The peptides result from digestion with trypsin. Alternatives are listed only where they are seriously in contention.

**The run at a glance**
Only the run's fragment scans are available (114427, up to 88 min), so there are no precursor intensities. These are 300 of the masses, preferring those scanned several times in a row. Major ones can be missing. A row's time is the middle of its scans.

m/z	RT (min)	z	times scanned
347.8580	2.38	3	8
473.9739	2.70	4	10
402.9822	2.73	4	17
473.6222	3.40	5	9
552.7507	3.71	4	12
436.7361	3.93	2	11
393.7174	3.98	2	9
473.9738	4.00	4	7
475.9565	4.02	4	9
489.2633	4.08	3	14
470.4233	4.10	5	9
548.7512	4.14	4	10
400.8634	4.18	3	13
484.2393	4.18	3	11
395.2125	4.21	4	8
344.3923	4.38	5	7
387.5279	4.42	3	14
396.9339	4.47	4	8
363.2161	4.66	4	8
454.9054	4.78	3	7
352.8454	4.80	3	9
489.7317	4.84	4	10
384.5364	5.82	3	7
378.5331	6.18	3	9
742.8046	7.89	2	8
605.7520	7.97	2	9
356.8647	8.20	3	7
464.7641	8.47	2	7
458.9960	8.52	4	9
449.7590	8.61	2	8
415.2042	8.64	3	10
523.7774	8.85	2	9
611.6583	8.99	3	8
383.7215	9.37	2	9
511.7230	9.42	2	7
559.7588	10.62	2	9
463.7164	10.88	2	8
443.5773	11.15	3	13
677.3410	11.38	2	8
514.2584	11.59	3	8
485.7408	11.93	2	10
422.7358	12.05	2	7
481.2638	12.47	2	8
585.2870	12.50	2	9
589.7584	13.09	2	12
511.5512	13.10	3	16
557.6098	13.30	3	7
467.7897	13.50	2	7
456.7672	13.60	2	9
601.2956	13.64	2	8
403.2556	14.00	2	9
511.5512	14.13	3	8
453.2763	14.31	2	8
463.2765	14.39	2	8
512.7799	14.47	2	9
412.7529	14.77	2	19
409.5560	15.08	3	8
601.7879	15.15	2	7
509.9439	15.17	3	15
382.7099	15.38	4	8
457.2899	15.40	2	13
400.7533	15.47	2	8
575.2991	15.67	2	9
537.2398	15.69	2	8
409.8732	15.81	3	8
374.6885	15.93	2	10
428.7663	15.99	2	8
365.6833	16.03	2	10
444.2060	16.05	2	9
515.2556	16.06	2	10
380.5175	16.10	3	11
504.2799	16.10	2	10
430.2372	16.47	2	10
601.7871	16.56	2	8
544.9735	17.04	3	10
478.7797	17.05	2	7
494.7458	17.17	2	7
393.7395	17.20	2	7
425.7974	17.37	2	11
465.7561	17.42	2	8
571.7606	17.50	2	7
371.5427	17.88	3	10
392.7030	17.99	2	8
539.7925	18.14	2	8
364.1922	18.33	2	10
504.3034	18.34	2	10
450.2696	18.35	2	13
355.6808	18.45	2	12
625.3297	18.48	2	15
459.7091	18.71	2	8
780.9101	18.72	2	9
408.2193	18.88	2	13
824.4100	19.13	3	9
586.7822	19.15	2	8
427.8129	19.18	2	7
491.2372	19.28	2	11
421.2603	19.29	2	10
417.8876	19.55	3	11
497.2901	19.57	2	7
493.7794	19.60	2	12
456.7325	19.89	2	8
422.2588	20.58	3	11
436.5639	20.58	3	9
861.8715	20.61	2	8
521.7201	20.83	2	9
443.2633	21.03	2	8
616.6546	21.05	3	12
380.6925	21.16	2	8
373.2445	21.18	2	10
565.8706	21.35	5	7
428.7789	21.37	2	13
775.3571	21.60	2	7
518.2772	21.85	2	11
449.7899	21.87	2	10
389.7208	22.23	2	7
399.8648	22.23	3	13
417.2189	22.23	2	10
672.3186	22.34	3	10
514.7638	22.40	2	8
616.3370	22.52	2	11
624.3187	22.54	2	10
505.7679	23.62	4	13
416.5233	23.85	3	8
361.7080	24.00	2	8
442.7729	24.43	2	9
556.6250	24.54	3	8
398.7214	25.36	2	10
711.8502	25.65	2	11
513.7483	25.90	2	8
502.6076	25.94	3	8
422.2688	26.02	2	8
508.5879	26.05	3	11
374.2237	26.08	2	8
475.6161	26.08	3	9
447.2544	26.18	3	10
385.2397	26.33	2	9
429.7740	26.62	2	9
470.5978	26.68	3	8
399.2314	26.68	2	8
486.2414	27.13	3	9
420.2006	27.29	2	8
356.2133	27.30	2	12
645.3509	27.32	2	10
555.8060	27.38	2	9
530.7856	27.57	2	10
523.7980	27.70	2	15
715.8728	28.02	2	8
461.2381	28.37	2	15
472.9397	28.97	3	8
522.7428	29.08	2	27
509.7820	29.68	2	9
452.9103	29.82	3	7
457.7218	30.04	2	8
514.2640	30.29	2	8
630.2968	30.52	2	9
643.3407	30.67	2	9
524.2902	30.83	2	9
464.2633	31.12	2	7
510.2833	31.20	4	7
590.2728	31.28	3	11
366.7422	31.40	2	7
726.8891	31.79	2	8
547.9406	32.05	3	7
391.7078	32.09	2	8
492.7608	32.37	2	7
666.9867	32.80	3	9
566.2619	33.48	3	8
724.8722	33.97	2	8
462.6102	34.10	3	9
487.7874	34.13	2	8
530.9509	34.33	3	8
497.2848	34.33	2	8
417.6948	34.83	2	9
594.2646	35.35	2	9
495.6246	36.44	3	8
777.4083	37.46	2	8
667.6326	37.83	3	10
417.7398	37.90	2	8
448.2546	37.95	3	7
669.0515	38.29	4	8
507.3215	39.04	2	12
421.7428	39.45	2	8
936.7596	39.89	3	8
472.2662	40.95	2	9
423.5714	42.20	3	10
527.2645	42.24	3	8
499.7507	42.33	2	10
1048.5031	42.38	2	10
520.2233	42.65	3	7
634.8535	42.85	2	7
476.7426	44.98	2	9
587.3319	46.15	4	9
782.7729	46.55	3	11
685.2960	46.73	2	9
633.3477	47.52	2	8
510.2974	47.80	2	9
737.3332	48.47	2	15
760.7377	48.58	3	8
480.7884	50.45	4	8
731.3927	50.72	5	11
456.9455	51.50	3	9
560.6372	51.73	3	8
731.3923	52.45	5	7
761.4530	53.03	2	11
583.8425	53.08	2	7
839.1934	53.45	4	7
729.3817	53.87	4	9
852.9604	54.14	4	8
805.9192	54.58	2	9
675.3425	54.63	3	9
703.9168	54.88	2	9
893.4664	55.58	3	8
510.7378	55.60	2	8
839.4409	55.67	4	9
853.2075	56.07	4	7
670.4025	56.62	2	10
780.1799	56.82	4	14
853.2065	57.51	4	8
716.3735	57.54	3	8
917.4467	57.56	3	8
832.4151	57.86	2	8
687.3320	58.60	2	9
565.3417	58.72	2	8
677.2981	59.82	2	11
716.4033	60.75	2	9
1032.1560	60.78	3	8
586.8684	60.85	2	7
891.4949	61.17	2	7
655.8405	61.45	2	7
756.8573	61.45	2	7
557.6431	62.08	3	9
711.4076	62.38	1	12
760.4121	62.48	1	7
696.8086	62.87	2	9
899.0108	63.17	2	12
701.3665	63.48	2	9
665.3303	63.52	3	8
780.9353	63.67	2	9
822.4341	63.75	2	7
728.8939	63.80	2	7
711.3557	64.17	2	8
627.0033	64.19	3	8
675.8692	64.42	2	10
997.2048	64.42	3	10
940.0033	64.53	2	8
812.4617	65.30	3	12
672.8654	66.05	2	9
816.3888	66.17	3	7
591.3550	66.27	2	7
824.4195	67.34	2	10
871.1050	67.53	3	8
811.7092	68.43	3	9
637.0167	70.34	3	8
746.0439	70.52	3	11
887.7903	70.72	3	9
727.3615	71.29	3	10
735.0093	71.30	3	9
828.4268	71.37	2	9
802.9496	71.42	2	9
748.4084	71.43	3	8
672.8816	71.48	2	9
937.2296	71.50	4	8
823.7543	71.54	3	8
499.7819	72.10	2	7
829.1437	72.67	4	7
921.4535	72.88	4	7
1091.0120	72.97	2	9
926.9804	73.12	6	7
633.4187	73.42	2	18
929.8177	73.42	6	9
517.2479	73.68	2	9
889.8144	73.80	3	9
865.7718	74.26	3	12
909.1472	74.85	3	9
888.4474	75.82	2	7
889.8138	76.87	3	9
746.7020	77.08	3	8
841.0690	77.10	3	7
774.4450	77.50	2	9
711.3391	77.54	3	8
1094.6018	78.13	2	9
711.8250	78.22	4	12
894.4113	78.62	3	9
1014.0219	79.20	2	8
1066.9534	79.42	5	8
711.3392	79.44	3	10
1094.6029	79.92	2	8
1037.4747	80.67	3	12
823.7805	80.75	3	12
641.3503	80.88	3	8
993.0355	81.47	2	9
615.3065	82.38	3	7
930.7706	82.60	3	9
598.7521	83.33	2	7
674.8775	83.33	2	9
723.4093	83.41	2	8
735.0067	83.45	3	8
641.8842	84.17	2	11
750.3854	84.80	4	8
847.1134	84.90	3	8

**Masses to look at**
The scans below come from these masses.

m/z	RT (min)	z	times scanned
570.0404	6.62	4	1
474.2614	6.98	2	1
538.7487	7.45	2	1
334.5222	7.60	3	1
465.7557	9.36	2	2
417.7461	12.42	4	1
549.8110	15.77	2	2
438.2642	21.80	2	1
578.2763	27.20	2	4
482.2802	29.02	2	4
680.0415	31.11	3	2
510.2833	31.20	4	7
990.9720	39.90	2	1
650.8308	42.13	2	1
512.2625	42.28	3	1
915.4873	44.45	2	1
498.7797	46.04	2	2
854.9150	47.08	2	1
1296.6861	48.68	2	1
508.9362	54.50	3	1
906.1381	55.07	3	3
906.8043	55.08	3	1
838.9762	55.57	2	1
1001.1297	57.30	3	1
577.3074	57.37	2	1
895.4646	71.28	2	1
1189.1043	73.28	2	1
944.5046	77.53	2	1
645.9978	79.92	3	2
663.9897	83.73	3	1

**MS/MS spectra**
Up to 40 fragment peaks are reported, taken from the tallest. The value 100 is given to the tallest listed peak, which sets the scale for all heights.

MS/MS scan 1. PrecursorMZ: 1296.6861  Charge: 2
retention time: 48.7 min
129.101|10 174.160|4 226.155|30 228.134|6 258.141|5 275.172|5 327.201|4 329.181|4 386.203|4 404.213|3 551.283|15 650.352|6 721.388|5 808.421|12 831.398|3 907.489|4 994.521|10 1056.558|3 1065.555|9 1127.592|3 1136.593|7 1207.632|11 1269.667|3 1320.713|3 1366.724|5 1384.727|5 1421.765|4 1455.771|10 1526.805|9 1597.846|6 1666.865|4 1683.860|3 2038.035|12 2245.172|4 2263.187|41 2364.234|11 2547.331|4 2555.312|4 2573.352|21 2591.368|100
Call: NLTPKPTSTTETIAAASVSAVFEQK selected as M+1
Reliability: almost certain, 99%
Competing matches: none in contention
Annotation: 2591.368 = precursor, 2263.187 = y22, 226.155 = int(PK), 551.283 = y4, 808.421 = y7, 2038.035 = y20, 1207.632 = y12, 2364.234 = y23, 129.101 = y1-H2O, 1455.771 = b14, 994.521 = y9, 1065.555 = y10, 1526.805 = b15, 1136.593 = y11, 650.352 = y5, 228.134 = b2, 1597.846 = b16, 1384.727 = b13, 275.172 = y2, 721.388 = y6, 1366.724 = b13-H2O, 2245.172 = y22-H2O, 327.201 = int(TPK), 329.181 = b3, 907.489 = y8, 1666.865 = b17-H2O, 1421.765 = y14, 386.203 = y3-H2O, 404.213 = y3, 1320.713 = y13

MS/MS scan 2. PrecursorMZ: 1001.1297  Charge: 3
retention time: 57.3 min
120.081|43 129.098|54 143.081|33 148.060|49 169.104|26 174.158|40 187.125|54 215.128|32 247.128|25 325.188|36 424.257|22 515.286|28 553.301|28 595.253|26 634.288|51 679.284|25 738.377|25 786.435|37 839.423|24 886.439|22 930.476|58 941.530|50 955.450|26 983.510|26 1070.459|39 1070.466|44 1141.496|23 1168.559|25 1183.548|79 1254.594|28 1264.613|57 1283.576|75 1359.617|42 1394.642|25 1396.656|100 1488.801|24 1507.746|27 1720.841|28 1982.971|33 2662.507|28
Call: AAAPEADEGKDIDIPNLVEGQTFEEDVE
Reliability: highly likely, 90%
Competing matches: none in contention
Annotation: 1396.656 = b14, 1283.576 = b13, 148.060 = y1, 120.081 = imm(F), 325.188 = int(IPN), 143.081 = b2, 553.301 = int(PNLVE), 1720.841 = b17, 1168.559 = b12, 1394.642 = y12, 247.128 = y2, 424.257 = int(PNLV)

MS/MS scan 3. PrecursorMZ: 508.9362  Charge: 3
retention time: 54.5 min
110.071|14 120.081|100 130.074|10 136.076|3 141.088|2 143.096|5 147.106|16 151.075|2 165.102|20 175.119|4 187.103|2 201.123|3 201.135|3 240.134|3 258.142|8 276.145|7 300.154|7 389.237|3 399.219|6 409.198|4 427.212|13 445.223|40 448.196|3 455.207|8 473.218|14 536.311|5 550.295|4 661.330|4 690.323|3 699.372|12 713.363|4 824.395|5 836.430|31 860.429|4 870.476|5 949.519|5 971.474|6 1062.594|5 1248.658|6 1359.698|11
Call: FQADLIHYFIEK selected as M+1
Reliability: almost certain, 99%
Competing matches: none in contention
Annotation: 120.081 = imm(F), 836.430 = y6, 110.071 = imm(H), 699.372 = y5, 1359.698 = b11-H2O, 258.142 = y2-H2O, 300.154 = int(ADL), 1248.658 = b10, 971.474 = b8-NH3, 536.311 = y4, 949.519 = y7, 1062.594 = y8, 136.076 = imm(Y), 448.196 = int(HYF), 389.237 = y3

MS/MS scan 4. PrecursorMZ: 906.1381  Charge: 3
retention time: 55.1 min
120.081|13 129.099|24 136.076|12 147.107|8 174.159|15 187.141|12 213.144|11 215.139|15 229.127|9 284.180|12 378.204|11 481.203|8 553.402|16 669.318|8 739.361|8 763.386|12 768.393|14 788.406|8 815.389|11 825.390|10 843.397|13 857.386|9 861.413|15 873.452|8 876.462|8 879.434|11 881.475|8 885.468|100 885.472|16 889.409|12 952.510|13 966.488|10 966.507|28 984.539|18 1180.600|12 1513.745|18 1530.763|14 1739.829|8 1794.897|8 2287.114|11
Call: TIYISGQIGMDPASGQLVPGGVVEEAK
Reliability: about even, 60%
Competing matches: none in contention
Annotation: 885.468 = y9, 966.507 = y10-H2O, 984.539 = y10, 215.139 = b2, 187.141 = a2, 136.076 = imm(Y), 763.386 = b7, 378.204 = b3, 788.406 = y8

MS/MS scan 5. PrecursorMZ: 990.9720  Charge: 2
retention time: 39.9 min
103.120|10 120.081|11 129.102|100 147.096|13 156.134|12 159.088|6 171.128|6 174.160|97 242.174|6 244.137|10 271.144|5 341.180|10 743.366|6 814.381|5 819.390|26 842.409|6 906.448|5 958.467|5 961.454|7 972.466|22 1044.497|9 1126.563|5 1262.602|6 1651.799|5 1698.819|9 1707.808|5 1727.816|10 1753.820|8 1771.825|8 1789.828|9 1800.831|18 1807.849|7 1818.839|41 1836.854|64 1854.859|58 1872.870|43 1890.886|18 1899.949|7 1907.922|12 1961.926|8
Call: unassigned

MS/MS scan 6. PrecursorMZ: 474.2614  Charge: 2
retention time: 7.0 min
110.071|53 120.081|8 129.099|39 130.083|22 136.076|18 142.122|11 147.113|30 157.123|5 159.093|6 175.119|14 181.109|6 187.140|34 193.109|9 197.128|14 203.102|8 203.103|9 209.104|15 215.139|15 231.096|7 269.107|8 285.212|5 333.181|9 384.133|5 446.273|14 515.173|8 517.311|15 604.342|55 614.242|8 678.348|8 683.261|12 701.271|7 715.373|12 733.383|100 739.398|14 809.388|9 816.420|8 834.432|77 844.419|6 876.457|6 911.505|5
Call: ITESALASR
Reliability: almost certain, 99%
Competing matches: none in contention
Annotation: 733.383 = y7, 834.432 = y8, 604.342 = y6, 517.311 = y5, 215.139 = b2, 175.119 = y1, 446.273 = y4, 197.128 = b2-H2O, 715.373 = y7-H2O, 203.102 = int(TE-CO), 816.420 = y8-H2O, 231.096 = int(TE)

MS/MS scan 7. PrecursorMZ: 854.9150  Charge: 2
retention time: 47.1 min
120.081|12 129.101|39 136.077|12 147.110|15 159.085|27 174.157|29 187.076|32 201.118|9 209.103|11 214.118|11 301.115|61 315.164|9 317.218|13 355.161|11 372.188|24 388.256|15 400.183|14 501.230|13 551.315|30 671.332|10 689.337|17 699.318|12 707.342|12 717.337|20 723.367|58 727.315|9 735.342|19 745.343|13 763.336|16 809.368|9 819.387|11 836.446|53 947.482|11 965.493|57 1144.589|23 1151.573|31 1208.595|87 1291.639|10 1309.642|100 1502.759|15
Call: GENVTGWEIGDYAGIK
Reliability: almost certain, 99%
Competing matches: none in contention
Annotation: 1309.642 = y12, 1208.595 = y11, 301.115 = b3, 723.367 = y7, 965.493 = y9, 836.446 = y8, 129.101 = y1-H2O, 1151.573 = y10, 551.315 = y5, 372.188 = a4, 388.256 = y4, 400.183 = b4, 317.218 = y3, 501.230 = b5, 136.077 = imm(Y), 947.482 = y9-H2O, 214.118 = int(NV), 1291.639 = y12-H2O, 315.164 = int(NVT)

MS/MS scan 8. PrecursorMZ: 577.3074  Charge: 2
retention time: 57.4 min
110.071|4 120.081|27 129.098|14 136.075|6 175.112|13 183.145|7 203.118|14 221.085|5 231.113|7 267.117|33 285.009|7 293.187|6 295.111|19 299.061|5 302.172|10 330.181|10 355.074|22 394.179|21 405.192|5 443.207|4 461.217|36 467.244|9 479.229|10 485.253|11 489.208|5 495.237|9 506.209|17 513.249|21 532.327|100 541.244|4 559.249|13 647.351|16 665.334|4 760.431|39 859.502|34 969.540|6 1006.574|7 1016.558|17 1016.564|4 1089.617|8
Call: M[Oxidation]FVLDPIFR
Reliability: almost certain, 99%
Competing matches: none in contention
Annotation: 532.327 = y4, 760.431 = y6, 859.502 = y7, 267.117 = a2, 120.081 = imm(F), 394.179 = b3, 295.111 = b2, 647.351 = y5, 330.181 = b3-CH4SO, 1006.574 = y8, 231.113 = b2-CH4SO

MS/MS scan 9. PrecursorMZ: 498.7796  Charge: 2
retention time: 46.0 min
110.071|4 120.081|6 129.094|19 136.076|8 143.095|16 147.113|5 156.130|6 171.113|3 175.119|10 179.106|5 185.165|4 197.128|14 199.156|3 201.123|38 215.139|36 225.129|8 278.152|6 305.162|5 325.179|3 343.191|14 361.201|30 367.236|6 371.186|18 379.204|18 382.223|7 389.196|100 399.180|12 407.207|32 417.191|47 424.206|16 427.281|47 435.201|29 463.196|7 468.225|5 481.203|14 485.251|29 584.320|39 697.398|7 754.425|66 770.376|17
Call: EIGLVYFR
Reliability: almost certain, 99%
Competing matches: none in contention
Annotation: 754.425 = y6, 584.320 = y4, 215.139 = a2, 485.251 = y3, 175.119 = y1, 136.076 = imm(Y), 697.398 = y5, 120.081 = imm(F), 305.162 = y2-NH3, 468.225 = y3-NH3

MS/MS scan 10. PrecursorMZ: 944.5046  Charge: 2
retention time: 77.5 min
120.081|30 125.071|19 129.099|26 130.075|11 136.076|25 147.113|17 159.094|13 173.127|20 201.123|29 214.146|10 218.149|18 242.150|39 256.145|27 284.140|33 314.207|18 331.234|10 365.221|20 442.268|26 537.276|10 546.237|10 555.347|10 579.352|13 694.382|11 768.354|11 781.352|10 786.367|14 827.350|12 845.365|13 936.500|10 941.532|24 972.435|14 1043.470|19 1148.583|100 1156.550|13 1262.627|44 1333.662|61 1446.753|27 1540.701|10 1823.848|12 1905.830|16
Call: SLLQIANPDELDTLFAK
Reliability: almost certain, 99%
Competing matches: none in contention
Annotation: 1148.583 = y10, 1333.662 = y12, 1262.627 = y11, 242.150 = int(LQ), 120.081 = imm(F), 201.123 = b2, 1446.753 = y13, 442.268 = b4, 173.127 = a2, 365.221 = y3, 218.149 = y2, 314.207 = b3, 147.113 = y1, 579.352 = y5, 694.382 = y6, 555.347 = b5, 936.500 = y8

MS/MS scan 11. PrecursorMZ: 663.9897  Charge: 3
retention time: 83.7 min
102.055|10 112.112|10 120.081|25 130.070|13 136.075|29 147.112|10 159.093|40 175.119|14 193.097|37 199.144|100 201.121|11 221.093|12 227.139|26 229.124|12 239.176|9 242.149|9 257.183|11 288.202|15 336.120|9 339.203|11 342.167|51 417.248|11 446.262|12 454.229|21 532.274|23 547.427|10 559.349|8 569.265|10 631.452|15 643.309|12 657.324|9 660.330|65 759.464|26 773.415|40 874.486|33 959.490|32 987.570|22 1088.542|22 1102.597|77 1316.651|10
Call: GYDPLQDIEWLQDEIR
Reliability: almost certain, 99%
Competing matches: none in contention
Annotation: 660.330 = y5, 773.415 = y6, 159.093 = imm(W), 193.097 = a2, 959.490 = y7, 136.075 = imm(Y), 532.274 = y4, 1088.542 = y8, 454.229 = int(DPLQ), 288.202 = y2, 175.119 = y1, 643.309 = y5-NH3, 221.093 = b2, 339.203 = int(PLQ), 417.248 = y3, 102.055 = imm(E), 1316.651 = y10, 242.149 = int(LQ), 336.120 = b3

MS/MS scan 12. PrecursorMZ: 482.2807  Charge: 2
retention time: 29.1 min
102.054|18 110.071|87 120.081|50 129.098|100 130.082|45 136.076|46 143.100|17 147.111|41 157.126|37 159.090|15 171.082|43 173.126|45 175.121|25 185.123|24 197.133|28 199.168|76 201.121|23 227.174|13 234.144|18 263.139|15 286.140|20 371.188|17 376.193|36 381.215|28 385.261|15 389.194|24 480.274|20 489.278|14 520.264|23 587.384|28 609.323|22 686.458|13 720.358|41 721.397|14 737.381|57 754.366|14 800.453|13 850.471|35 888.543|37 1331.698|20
Call: LLQEVFSK
Reliability: almost certain, 99%
Competing matches: none in contention
Annotation: 737.381 = y6, 120.081 = imm(F), 720.358 = y6-NH3, 147.111 = y1, 850.471 = y7, 381.215 = y3, 609.323 = y5, 480.274 = y4, 234.144 = y2, 102.054 = imm(E), 227.174 = b2

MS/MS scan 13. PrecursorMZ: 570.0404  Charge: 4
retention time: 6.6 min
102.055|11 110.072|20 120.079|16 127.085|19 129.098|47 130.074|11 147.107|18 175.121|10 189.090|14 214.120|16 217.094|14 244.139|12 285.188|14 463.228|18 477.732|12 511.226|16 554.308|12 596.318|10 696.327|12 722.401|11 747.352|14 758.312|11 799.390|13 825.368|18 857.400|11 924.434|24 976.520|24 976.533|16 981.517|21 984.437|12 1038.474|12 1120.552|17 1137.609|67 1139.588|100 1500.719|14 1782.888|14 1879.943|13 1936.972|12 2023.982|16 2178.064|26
Call: unidentified

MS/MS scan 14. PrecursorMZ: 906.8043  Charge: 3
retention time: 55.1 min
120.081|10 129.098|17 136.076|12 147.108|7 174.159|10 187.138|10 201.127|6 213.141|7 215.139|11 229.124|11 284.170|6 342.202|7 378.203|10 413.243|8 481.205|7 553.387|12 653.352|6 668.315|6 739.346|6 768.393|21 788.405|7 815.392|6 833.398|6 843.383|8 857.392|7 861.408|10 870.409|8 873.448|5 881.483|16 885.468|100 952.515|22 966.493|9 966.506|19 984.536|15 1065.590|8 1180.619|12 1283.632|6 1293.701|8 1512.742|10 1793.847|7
Call: TIYISGQIGMDPASGQLVPGGVVEEAK selected as M+2
Reliability: about even, 60%
Competing matches: none in contention
Annotation: 885.468 = y9, 984.536 = y10, 136.076 = imm(Y), 215.139 = b2, 378.203 = b3

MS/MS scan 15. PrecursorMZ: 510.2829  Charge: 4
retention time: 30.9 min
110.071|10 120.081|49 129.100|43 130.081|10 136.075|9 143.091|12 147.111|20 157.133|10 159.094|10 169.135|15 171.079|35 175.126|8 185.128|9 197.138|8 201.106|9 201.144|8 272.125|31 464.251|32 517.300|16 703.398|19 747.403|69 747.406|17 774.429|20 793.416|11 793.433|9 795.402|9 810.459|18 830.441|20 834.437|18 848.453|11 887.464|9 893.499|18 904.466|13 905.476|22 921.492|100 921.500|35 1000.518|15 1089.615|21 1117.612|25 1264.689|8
Call: KAGQTHLGQPVFASVAEAVK
Reliability: highly likely, 90%
Competing matches: none in contention
Annotation: 921.492 = b9, 120.081 = b3-H2O^2+, 921.500 = y9, 272.125 = int(AEA), 1117.612 = b11, 1089.615 = a11, 774.429 = y8, 147.111 = y1, 703.398 = y7, 893.499 = a9, 517.300 = y5, 1000.518 = b10-H2O, 904.466 = b9-NH3, 110.071 = imm(H), 793.433 = b8, 1264.689 = b12

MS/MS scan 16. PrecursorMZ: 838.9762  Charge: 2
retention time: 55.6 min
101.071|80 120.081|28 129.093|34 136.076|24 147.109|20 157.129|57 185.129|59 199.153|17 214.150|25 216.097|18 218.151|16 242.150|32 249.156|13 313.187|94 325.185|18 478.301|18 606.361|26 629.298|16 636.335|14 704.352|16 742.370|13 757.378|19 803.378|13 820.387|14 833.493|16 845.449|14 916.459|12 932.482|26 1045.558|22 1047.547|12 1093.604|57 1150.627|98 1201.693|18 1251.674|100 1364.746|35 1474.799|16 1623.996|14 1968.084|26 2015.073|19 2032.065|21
Call: ALQITGPYNIQFIAK
Reliability: almost certain, 99%
Competing matches: none in contention
Annotation: 1251.674 = y11, 1150.627 = y10, 313.187 = b3, 101.071 = imm(Q), 185.129 = b2, 1093.604 = y9, 1364.746 = y12, 242.150 = int(LQ), 120.081 = imm(F), 606.361 = y5, 136.076 = imm(Y), 478.301 = y4, 218.151 = y2, 1474.799 = y13-H2O, 833.493 = y7

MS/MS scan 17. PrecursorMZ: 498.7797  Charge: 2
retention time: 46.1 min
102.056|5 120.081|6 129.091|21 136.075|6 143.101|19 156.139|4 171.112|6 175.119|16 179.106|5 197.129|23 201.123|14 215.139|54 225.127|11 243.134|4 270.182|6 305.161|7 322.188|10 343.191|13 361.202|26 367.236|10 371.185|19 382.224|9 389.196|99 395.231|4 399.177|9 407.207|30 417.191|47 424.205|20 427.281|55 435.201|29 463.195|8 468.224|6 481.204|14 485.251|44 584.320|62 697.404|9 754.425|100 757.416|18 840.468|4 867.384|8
The same precursor as scan 9 and at about the same time. The peaks in common include scan 9's y1, y3, y4, y5 and y6.
Call: EIGLVYFR
Reliability: almost certain, 99%
Competing matches: none in contention
Annotation: 754.425 = y6, 584.320 = y4, 215.139 = a2, 485.251 = y3, 175.119 = y1, 322.188 = y2, 697.404 = y5, 305.161 = y2-NH3, 468.224 = y3-NH3, 120.081 = imm(F), 136.075 = imm(Y), 270.182 = int(GLV), 102.056 = a1, 395.231 = b4-H2O, 243.134 = b2

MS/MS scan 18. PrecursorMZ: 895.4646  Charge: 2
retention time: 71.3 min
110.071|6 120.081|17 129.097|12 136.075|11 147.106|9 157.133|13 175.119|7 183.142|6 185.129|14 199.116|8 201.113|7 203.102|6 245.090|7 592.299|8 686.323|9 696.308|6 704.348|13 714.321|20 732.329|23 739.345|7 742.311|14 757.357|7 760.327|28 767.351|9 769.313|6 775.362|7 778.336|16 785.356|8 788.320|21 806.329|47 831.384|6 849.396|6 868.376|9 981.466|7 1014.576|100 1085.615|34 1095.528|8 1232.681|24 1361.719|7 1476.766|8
Call: ALEDEFAPIVIMATNR
Reliability: almost certain, 99%
Competing matches: none in contention
Annotation: 1014.576 = y9, 1085.615 = y10, 1232.681 = y11, 120.081 = imm(F), 185.129 = b2, 157.133 = a2, 1476.766 = y13, 175.119 = y1, 1361.719 = y12

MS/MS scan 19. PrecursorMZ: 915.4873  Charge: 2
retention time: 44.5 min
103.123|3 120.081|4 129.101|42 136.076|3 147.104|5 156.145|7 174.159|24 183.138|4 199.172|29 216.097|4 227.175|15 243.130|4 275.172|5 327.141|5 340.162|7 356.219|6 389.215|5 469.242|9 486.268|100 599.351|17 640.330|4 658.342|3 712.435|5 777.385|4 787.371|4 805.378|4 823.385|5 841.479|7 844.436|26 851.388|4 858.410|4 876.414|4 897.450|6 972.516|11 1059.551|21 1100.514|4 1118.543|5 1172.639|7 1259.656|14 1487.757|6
Call: LIESQSLSMEIIPNQK
Reliability: almost certain, 99%
Competing matches: none in contention
Annotation: 486.268 = y4, 129.101 = y1-H2O, 1059.551 = y9, 599.351 = y5, 227.175 = b2, 972.516 = y8, 469.242 = y4-NH3, 340.162 = int(PNQ), 841.479 = y7, 1172.639 = y10, 356.219 = b3, 275.172 = y2, 1118.543 = b10, 389.215 = y3, 712.435 = y6, 640.330 = b6-H2O, 216.097 = int(SQ), 658.342 = b6

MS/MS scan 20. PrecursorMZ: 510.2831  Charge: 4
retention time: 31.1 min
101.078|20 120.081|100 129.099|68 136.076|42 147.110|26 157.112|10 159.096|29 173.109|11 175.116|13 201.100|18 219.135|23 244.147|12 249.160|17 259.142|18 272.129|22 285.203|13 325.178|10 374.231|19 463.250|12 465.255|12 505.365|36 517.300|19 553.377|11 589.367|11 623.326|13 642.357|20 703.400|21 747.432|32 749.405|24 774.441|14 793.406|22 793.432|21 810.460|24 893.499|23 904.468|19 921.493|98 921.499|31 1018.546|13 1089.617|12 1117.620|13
The same precursor as scan 15 and at about the same time. Shared peaks include that scan's b8, b9, b11, y1, y5, y7, y8 and y9.
Call: KAGQTHLGQPVFASVAEAVK
Reliability: highly likely, 90%
Competing matches: none in contention
Annotation: 120.081 = b3-H2O^2+, 921.493 = b9, 921.499 = y9, 147.110 = y1, 893.499 = a9, 793.432 = b8, 703.400 = y7, 517.300 = y5, 904.468 = b9-NH3, 774.441 = y8, 1018.546 = b10, 623.326 = b6, 1117.620 = b11, 1089.617 = a11

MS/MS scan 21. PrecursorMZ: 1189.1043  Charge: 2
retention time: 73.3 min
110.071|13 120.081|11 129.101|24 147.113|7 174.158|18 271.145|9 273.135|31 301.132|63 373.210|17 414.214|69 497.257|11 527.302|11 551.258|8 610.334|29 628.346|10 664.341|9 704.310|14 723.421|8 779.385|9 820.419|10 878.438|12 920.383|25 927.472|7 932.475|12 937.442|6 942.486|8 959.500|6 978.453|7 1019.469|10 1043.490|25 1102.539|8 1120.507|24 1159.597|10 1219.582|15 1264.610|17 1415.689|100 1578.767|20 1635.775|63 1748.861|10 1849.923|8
Call: NWILTIGYPVVTVSESEDPEK selected as M+1
Reliability: almost certain, 99%
Competing matches: none in contention
Annotation: 1415.689 = y13, 414.214 = b3, 301.132 = b2, 1635.775 = y15, 273.135 = a2, 610.334 = b5-H2O, 920.383 = y8, 1120.507 = y10, 129.101 = y1-H2O, 1578.767 = y14, 373.210 = y3, 1219.582 = y11, 704.310 = y6, 527.302 = b4, 1019.469 = y9, 1748.861 = y16, 628.346 = b5, 723.421 = b6-H2O, 1849.923 = y17, 147.113 = y1

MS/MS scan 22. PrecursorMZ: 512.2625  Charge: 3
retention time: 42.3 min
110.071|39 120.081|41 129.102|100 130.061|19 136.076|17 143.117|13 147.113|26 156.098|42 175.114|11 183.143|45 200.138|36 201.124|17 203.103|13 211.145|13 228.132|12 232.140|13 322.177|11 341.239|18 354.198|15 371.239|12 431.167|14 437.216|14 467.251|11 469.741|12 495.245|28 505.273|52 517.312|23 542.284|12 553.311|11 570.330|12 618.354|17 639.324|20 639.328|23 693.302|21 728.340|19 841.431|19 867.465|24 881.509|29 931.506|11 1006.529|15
Call: NIVNTMNELATTGR selected as M+1
Reliability: highly likely, 90%
Competing matches: none in contention
Annotation: 505.273 = y5, 200.138 = a2, 618.354 = y6, 232.140 = y2, 228.132 = b2, 542.284 = b5

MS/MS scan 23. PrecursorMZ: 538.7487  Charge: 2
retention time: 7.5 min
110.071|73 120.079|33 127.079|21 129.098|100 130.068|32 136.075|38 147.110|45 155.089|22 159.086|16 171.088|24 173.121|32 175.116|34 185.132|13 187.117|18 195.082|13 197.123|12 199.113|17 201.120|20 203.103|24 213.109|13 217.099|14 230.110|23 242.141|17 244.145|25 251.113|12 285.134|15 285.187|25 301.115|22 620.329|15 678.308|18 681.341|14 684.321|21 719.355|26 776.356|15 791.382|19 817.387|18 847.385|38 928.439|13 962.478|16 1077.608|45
Call: TQYSTDFSK
Reliability: highly likely, 90%
Competing matches: none in contention
Annotation: 847.385 = y7, 136.075 = imm(Y), 120.079 = imm(F), 230.110 = b2, 684.321 = y6

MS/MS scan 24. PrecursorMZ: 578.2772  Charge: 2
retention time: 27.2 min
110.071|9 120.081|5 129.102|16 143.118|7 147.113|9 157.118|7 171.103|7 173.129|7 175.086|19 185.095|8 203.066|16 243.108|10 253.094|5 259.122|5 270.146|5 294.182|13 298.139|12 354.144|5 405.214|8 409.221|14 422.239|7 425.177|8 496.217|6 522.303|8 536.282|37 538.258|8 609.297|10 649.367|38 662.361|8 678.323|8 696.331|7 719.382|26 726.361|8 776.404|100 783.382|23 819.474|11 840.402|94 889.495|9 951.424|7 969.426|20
Call: DSLGGGM[Oxidation]ISFR
Reliability: almost certain, 99%
Competing matches: none in contention
Annotation: 776.404 = y8-CH4SO, 840.402 = y8, 719.382 = y7-CH4SO, 783.382 = y7, 203.066 = b2, 409.221 = y3, 298.139 = b3-H2O, 889.495 = y9-CH4SO, 522.303 = y4, 662.361 = y6-CH4SO, 726.361 = y6, 120.081 = imm(F)

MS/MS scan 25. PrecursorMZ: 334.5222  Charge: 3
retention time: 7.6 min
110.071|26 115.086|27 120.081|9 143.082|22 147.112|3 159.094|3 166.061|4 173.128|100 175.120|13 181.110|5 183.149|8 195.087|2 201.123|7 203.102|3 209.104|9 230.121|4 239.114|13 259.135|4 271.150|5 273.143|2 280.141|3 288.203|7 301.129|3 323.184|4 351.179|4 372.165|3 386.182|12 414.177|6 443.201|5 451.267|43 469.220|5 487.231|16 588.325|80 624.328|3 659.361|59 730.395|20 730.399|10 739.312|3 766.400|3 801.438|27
Call: SIAAAHYIR
Reliability: almost certain, 99%
Competing matches: none in contention
Annotation: 173.128 = a2, 588.325 = y4, 659.361 = y5, 451.267 = y3, 115.086 = int(AA-CO), 801.438 = y7, 110.071 = imm(H), 143.082 = int(AA), 175.120 = y1, 730.399 = y6, 209.104 = int(AH), 201.123 = b2, 288.203 = y2, 181.110 = int(AH-CO), 443.201 = int(AAHY), 351.179 = int(AAAH), 372.165 = int(AHY), 301.129 = int(HY), 280.141 = int(AAH)

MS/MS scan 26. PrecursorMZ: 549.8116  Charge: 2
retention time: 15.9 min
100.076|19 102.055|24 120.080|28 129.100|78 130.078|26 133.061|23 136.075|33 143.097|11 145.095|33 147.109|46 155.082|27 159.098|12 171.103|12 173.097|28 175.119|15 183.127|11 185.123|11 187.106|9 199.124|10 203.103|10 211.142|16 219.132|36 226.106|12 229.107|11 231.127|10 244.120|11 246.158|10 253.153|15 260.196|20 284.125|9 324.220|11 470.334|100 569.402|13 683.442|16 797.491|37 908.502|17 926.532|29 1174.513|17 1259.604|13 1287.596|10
Call: none found

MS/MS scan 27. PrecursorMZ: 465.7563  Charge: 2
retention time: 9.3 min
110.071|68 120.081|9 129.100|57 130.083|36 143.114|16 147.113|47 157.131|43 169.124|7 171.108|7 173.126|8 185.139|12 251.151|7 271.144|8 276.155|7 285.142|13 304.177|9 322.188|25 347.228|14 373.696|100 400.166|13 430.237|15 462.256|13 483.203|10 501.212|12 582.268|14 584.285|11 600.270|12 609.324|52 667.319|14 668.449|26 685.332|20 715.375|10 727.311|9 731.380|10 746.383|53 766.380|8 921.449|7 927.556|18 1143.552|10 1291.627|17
Call: ALHFDTVK
Reliability: almost certain, 99%
Competing matches: none in contention
Annotation: 373.696 = y6^2+, 110.071 = imm(H), 746.383 = y6, 609.324 = y5, 147.113 = y1, 157.131 = a2, 322.188 = b3, 685.332 = b6, 430.237 = y7^2+, 667.319 = b6-H2O, 347.228 = y3, 462.256 = y4, 501.212 = int(HFDT), 584.285 = b5, 304.177 = b3-H2O, 120.081 = imm(F), 251.151 = int(LH)

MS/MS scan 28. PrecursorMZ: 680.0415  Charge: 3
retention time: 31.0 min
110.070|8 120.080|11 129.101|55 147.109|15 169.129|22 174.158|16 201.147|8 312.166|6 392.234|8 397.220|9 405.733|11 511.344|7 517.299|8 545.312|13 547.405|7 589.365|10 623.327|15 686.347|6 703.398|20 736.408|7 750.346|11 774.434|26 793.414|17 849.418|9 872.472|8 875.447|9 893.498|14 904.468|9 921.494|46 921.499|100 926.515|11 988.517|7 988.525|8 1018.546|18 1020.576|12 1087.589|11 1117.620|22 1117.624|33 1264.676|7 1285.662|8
The same neutral mass as scan 15, in a different charge state and at about the same time. The peaks in common include scan 15's b9, b11, b12, y5, y7, y8 and y9.
Call: KAGQTHLGQPVFASVAEAVK
Reliability: highly likely, 90%
Competing matches: none in contention
Annotation: 921.499 = y9, 129.101 = y1-H2O, 921.494 = b9, 1117.624 = y11, 774.434 = y8, 1117.620 = b11, 703.398 = y7, 1018.546 = b10, 623.327 = b6, 893.498 = a9, 1020.576 = y10, 120.080 = b3-H2O^2+, 904.468 = b9-NH3, 397.220 = b8^2+, 1285.662 = y13-NH3, 110.070 = imm(H), 517.299 = y5, 736.408 = b7, 1264.676 = b12, 312.166 = b6^2+

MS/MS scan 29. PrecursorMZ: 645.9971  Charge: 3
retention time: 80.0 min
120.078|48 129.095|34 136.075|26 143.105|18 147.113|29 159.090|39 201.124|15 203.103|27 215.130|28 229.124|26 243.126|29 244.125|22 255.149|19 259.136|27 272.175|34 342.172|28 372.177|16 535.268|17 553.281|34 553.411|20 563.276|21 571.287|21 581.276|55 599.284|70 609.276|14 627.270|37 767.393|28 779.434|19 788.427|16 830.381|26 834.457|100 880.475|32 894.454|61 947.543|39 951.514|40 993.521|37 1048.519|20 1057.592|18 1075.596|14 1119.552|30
Call: IEELTDEIVDELNYLK
Reliability: highly likely, 90%
Competing matches: none in contention
Annotation: 894.454 = y7, 993.521 = y8, 147.113 = y1, 136.075 = imm(Y), 830.381 = b7, 779.434 = y6, 372.177 = b3

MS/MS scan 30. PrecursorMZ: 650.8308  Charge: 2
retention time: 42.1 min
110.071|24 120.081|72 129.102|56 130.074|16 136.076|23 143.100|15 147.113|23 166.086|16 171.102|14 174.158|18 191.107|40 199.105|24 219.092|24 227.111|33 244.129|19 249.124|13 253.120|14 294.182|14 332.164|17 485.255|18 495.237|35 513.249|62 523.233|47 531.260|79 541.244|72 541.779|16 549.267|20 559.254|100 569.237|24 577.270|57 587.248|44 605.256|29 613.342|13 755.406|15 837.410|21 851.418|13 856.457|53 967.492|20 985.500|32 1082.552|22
Call: AFPETAAYGVFK
Reliability: almost certain, 99%
Competing matches: none in contention
Annotation: 120.081 = imm(F), 129.102 = y1-H2O, 856.457 = y8, 985.500 = y9, 136.076 = imm(Y), 147.113 = y1, 1082.552 = y10, 967.492 = y9-H2O, 244.129 = int(TAA), 541.779 = y10^2+, 755.406 = y7, 294.182 = y2

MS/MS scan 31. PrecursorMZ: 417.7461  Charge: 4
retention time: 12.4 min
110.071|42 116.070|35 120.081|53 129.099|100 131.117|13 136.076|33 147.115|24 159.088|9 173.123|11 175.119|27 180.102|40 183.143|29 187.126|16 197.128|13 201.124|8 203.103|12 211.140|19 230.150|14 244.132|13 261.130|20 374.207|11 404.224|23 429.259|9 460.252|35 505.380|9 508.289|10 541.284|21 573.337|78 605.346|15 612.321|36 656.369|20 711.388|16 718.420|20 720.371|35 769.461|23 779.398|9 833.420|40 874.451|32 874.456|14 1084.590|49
Call: IQITKPIYVAHTAGR
Reliability: almost certain, 99%
Competing matches: none in contention
Annotation: 1084.590 = y10, 110.071 = imm(H), 612.321 = y6, 136.076 = imm(Y), 874.451 = y8, 175.119 = y1, 404.224 = y4, 541.284 = y5, 711.388 = y7, 374.207 = int(PIY)

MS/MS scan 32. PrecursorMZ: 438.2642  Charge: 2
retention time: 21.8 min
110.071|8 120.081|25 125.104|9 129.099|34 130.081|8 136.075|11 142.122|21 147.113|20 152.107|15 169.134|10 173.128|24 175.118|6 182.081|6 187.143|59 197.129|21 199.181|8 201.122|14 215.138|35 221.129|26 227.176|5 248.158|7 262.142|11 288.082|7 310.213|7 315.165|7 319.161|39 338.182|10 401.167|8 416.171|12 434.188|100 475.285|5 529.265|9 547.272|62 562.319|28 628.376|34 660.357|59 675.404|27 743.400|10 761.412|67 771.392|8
Call: LSISNLTK
Reliability: almost certain, 98%
Competing matches: none in contention
Annotation: 628.376 = b6, 562.319 = y5, 675.404 = y6, 173.128 = a2, 147.113 = y1, 201.122 = b2, 248.158 = y2, 475.285 = y4

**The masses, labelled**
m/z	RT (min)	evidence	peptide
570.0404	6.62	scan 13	no label
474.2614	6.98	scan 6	ITESALASR
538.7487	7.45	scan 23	TQYSTDFSK
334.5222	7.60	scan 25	SIAAAHYIR
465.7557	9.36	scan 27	ALHFDTVK
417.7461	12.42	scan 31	IQITKPIYVAHTAGR
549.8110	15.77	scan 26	no label
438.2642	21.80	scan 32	LSISNLTK
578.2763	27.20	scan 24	DSLGGGM[Oxidation]ISFR
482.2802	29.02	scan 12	LLQEVFSK
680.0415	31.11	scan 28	KAGQTHLGQPVFASVAEAVK
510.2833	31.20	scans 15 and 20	KAGQTHLGQPVFASVAEAVK
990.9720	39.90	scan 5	no label
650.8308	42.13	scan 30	AFPETAAYGVFK
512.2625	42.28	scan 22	NIVNTMNELATTGR selected as M+1
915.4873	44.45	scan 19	LIESQSLSMEIIPNQK
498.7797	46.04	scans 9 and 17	EIGLVYFR
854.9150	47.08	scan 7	GENVTGWEIGDYAGIK
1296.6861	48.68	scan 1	NLTPKPTSTTETIAAASVSAVFEQK selected as M+1
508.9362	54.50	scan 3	FQADLIHYFIEK selected as M+1
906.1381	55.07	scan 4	TIYISGQIGMDPASGQLVPGGVVEEAK (uncertain)
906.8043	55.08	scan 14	TIYISGQIGMDPASGQLVPGGVVEEAK selected as M+2 (uncertain)
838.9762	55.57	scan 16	ALQITGPYNIQFIAK
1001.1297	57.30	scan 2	AAAPEADEGKDIDIPNLVEGQTFEEDVE
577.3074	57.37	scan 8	M[Oxidation]FVLDPIFR
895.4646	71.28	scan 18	ALEDEFAPIVIMATNR
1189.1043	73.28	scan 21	NWILTIGYPVVTVSESEDPEK selected as M+1
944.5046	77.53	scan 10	SLLQIANPDELDTLFAK
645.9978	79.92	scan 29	IEELTDEIVDELNYLK
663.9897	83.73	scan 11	GYDPLQDIEWLQDEIR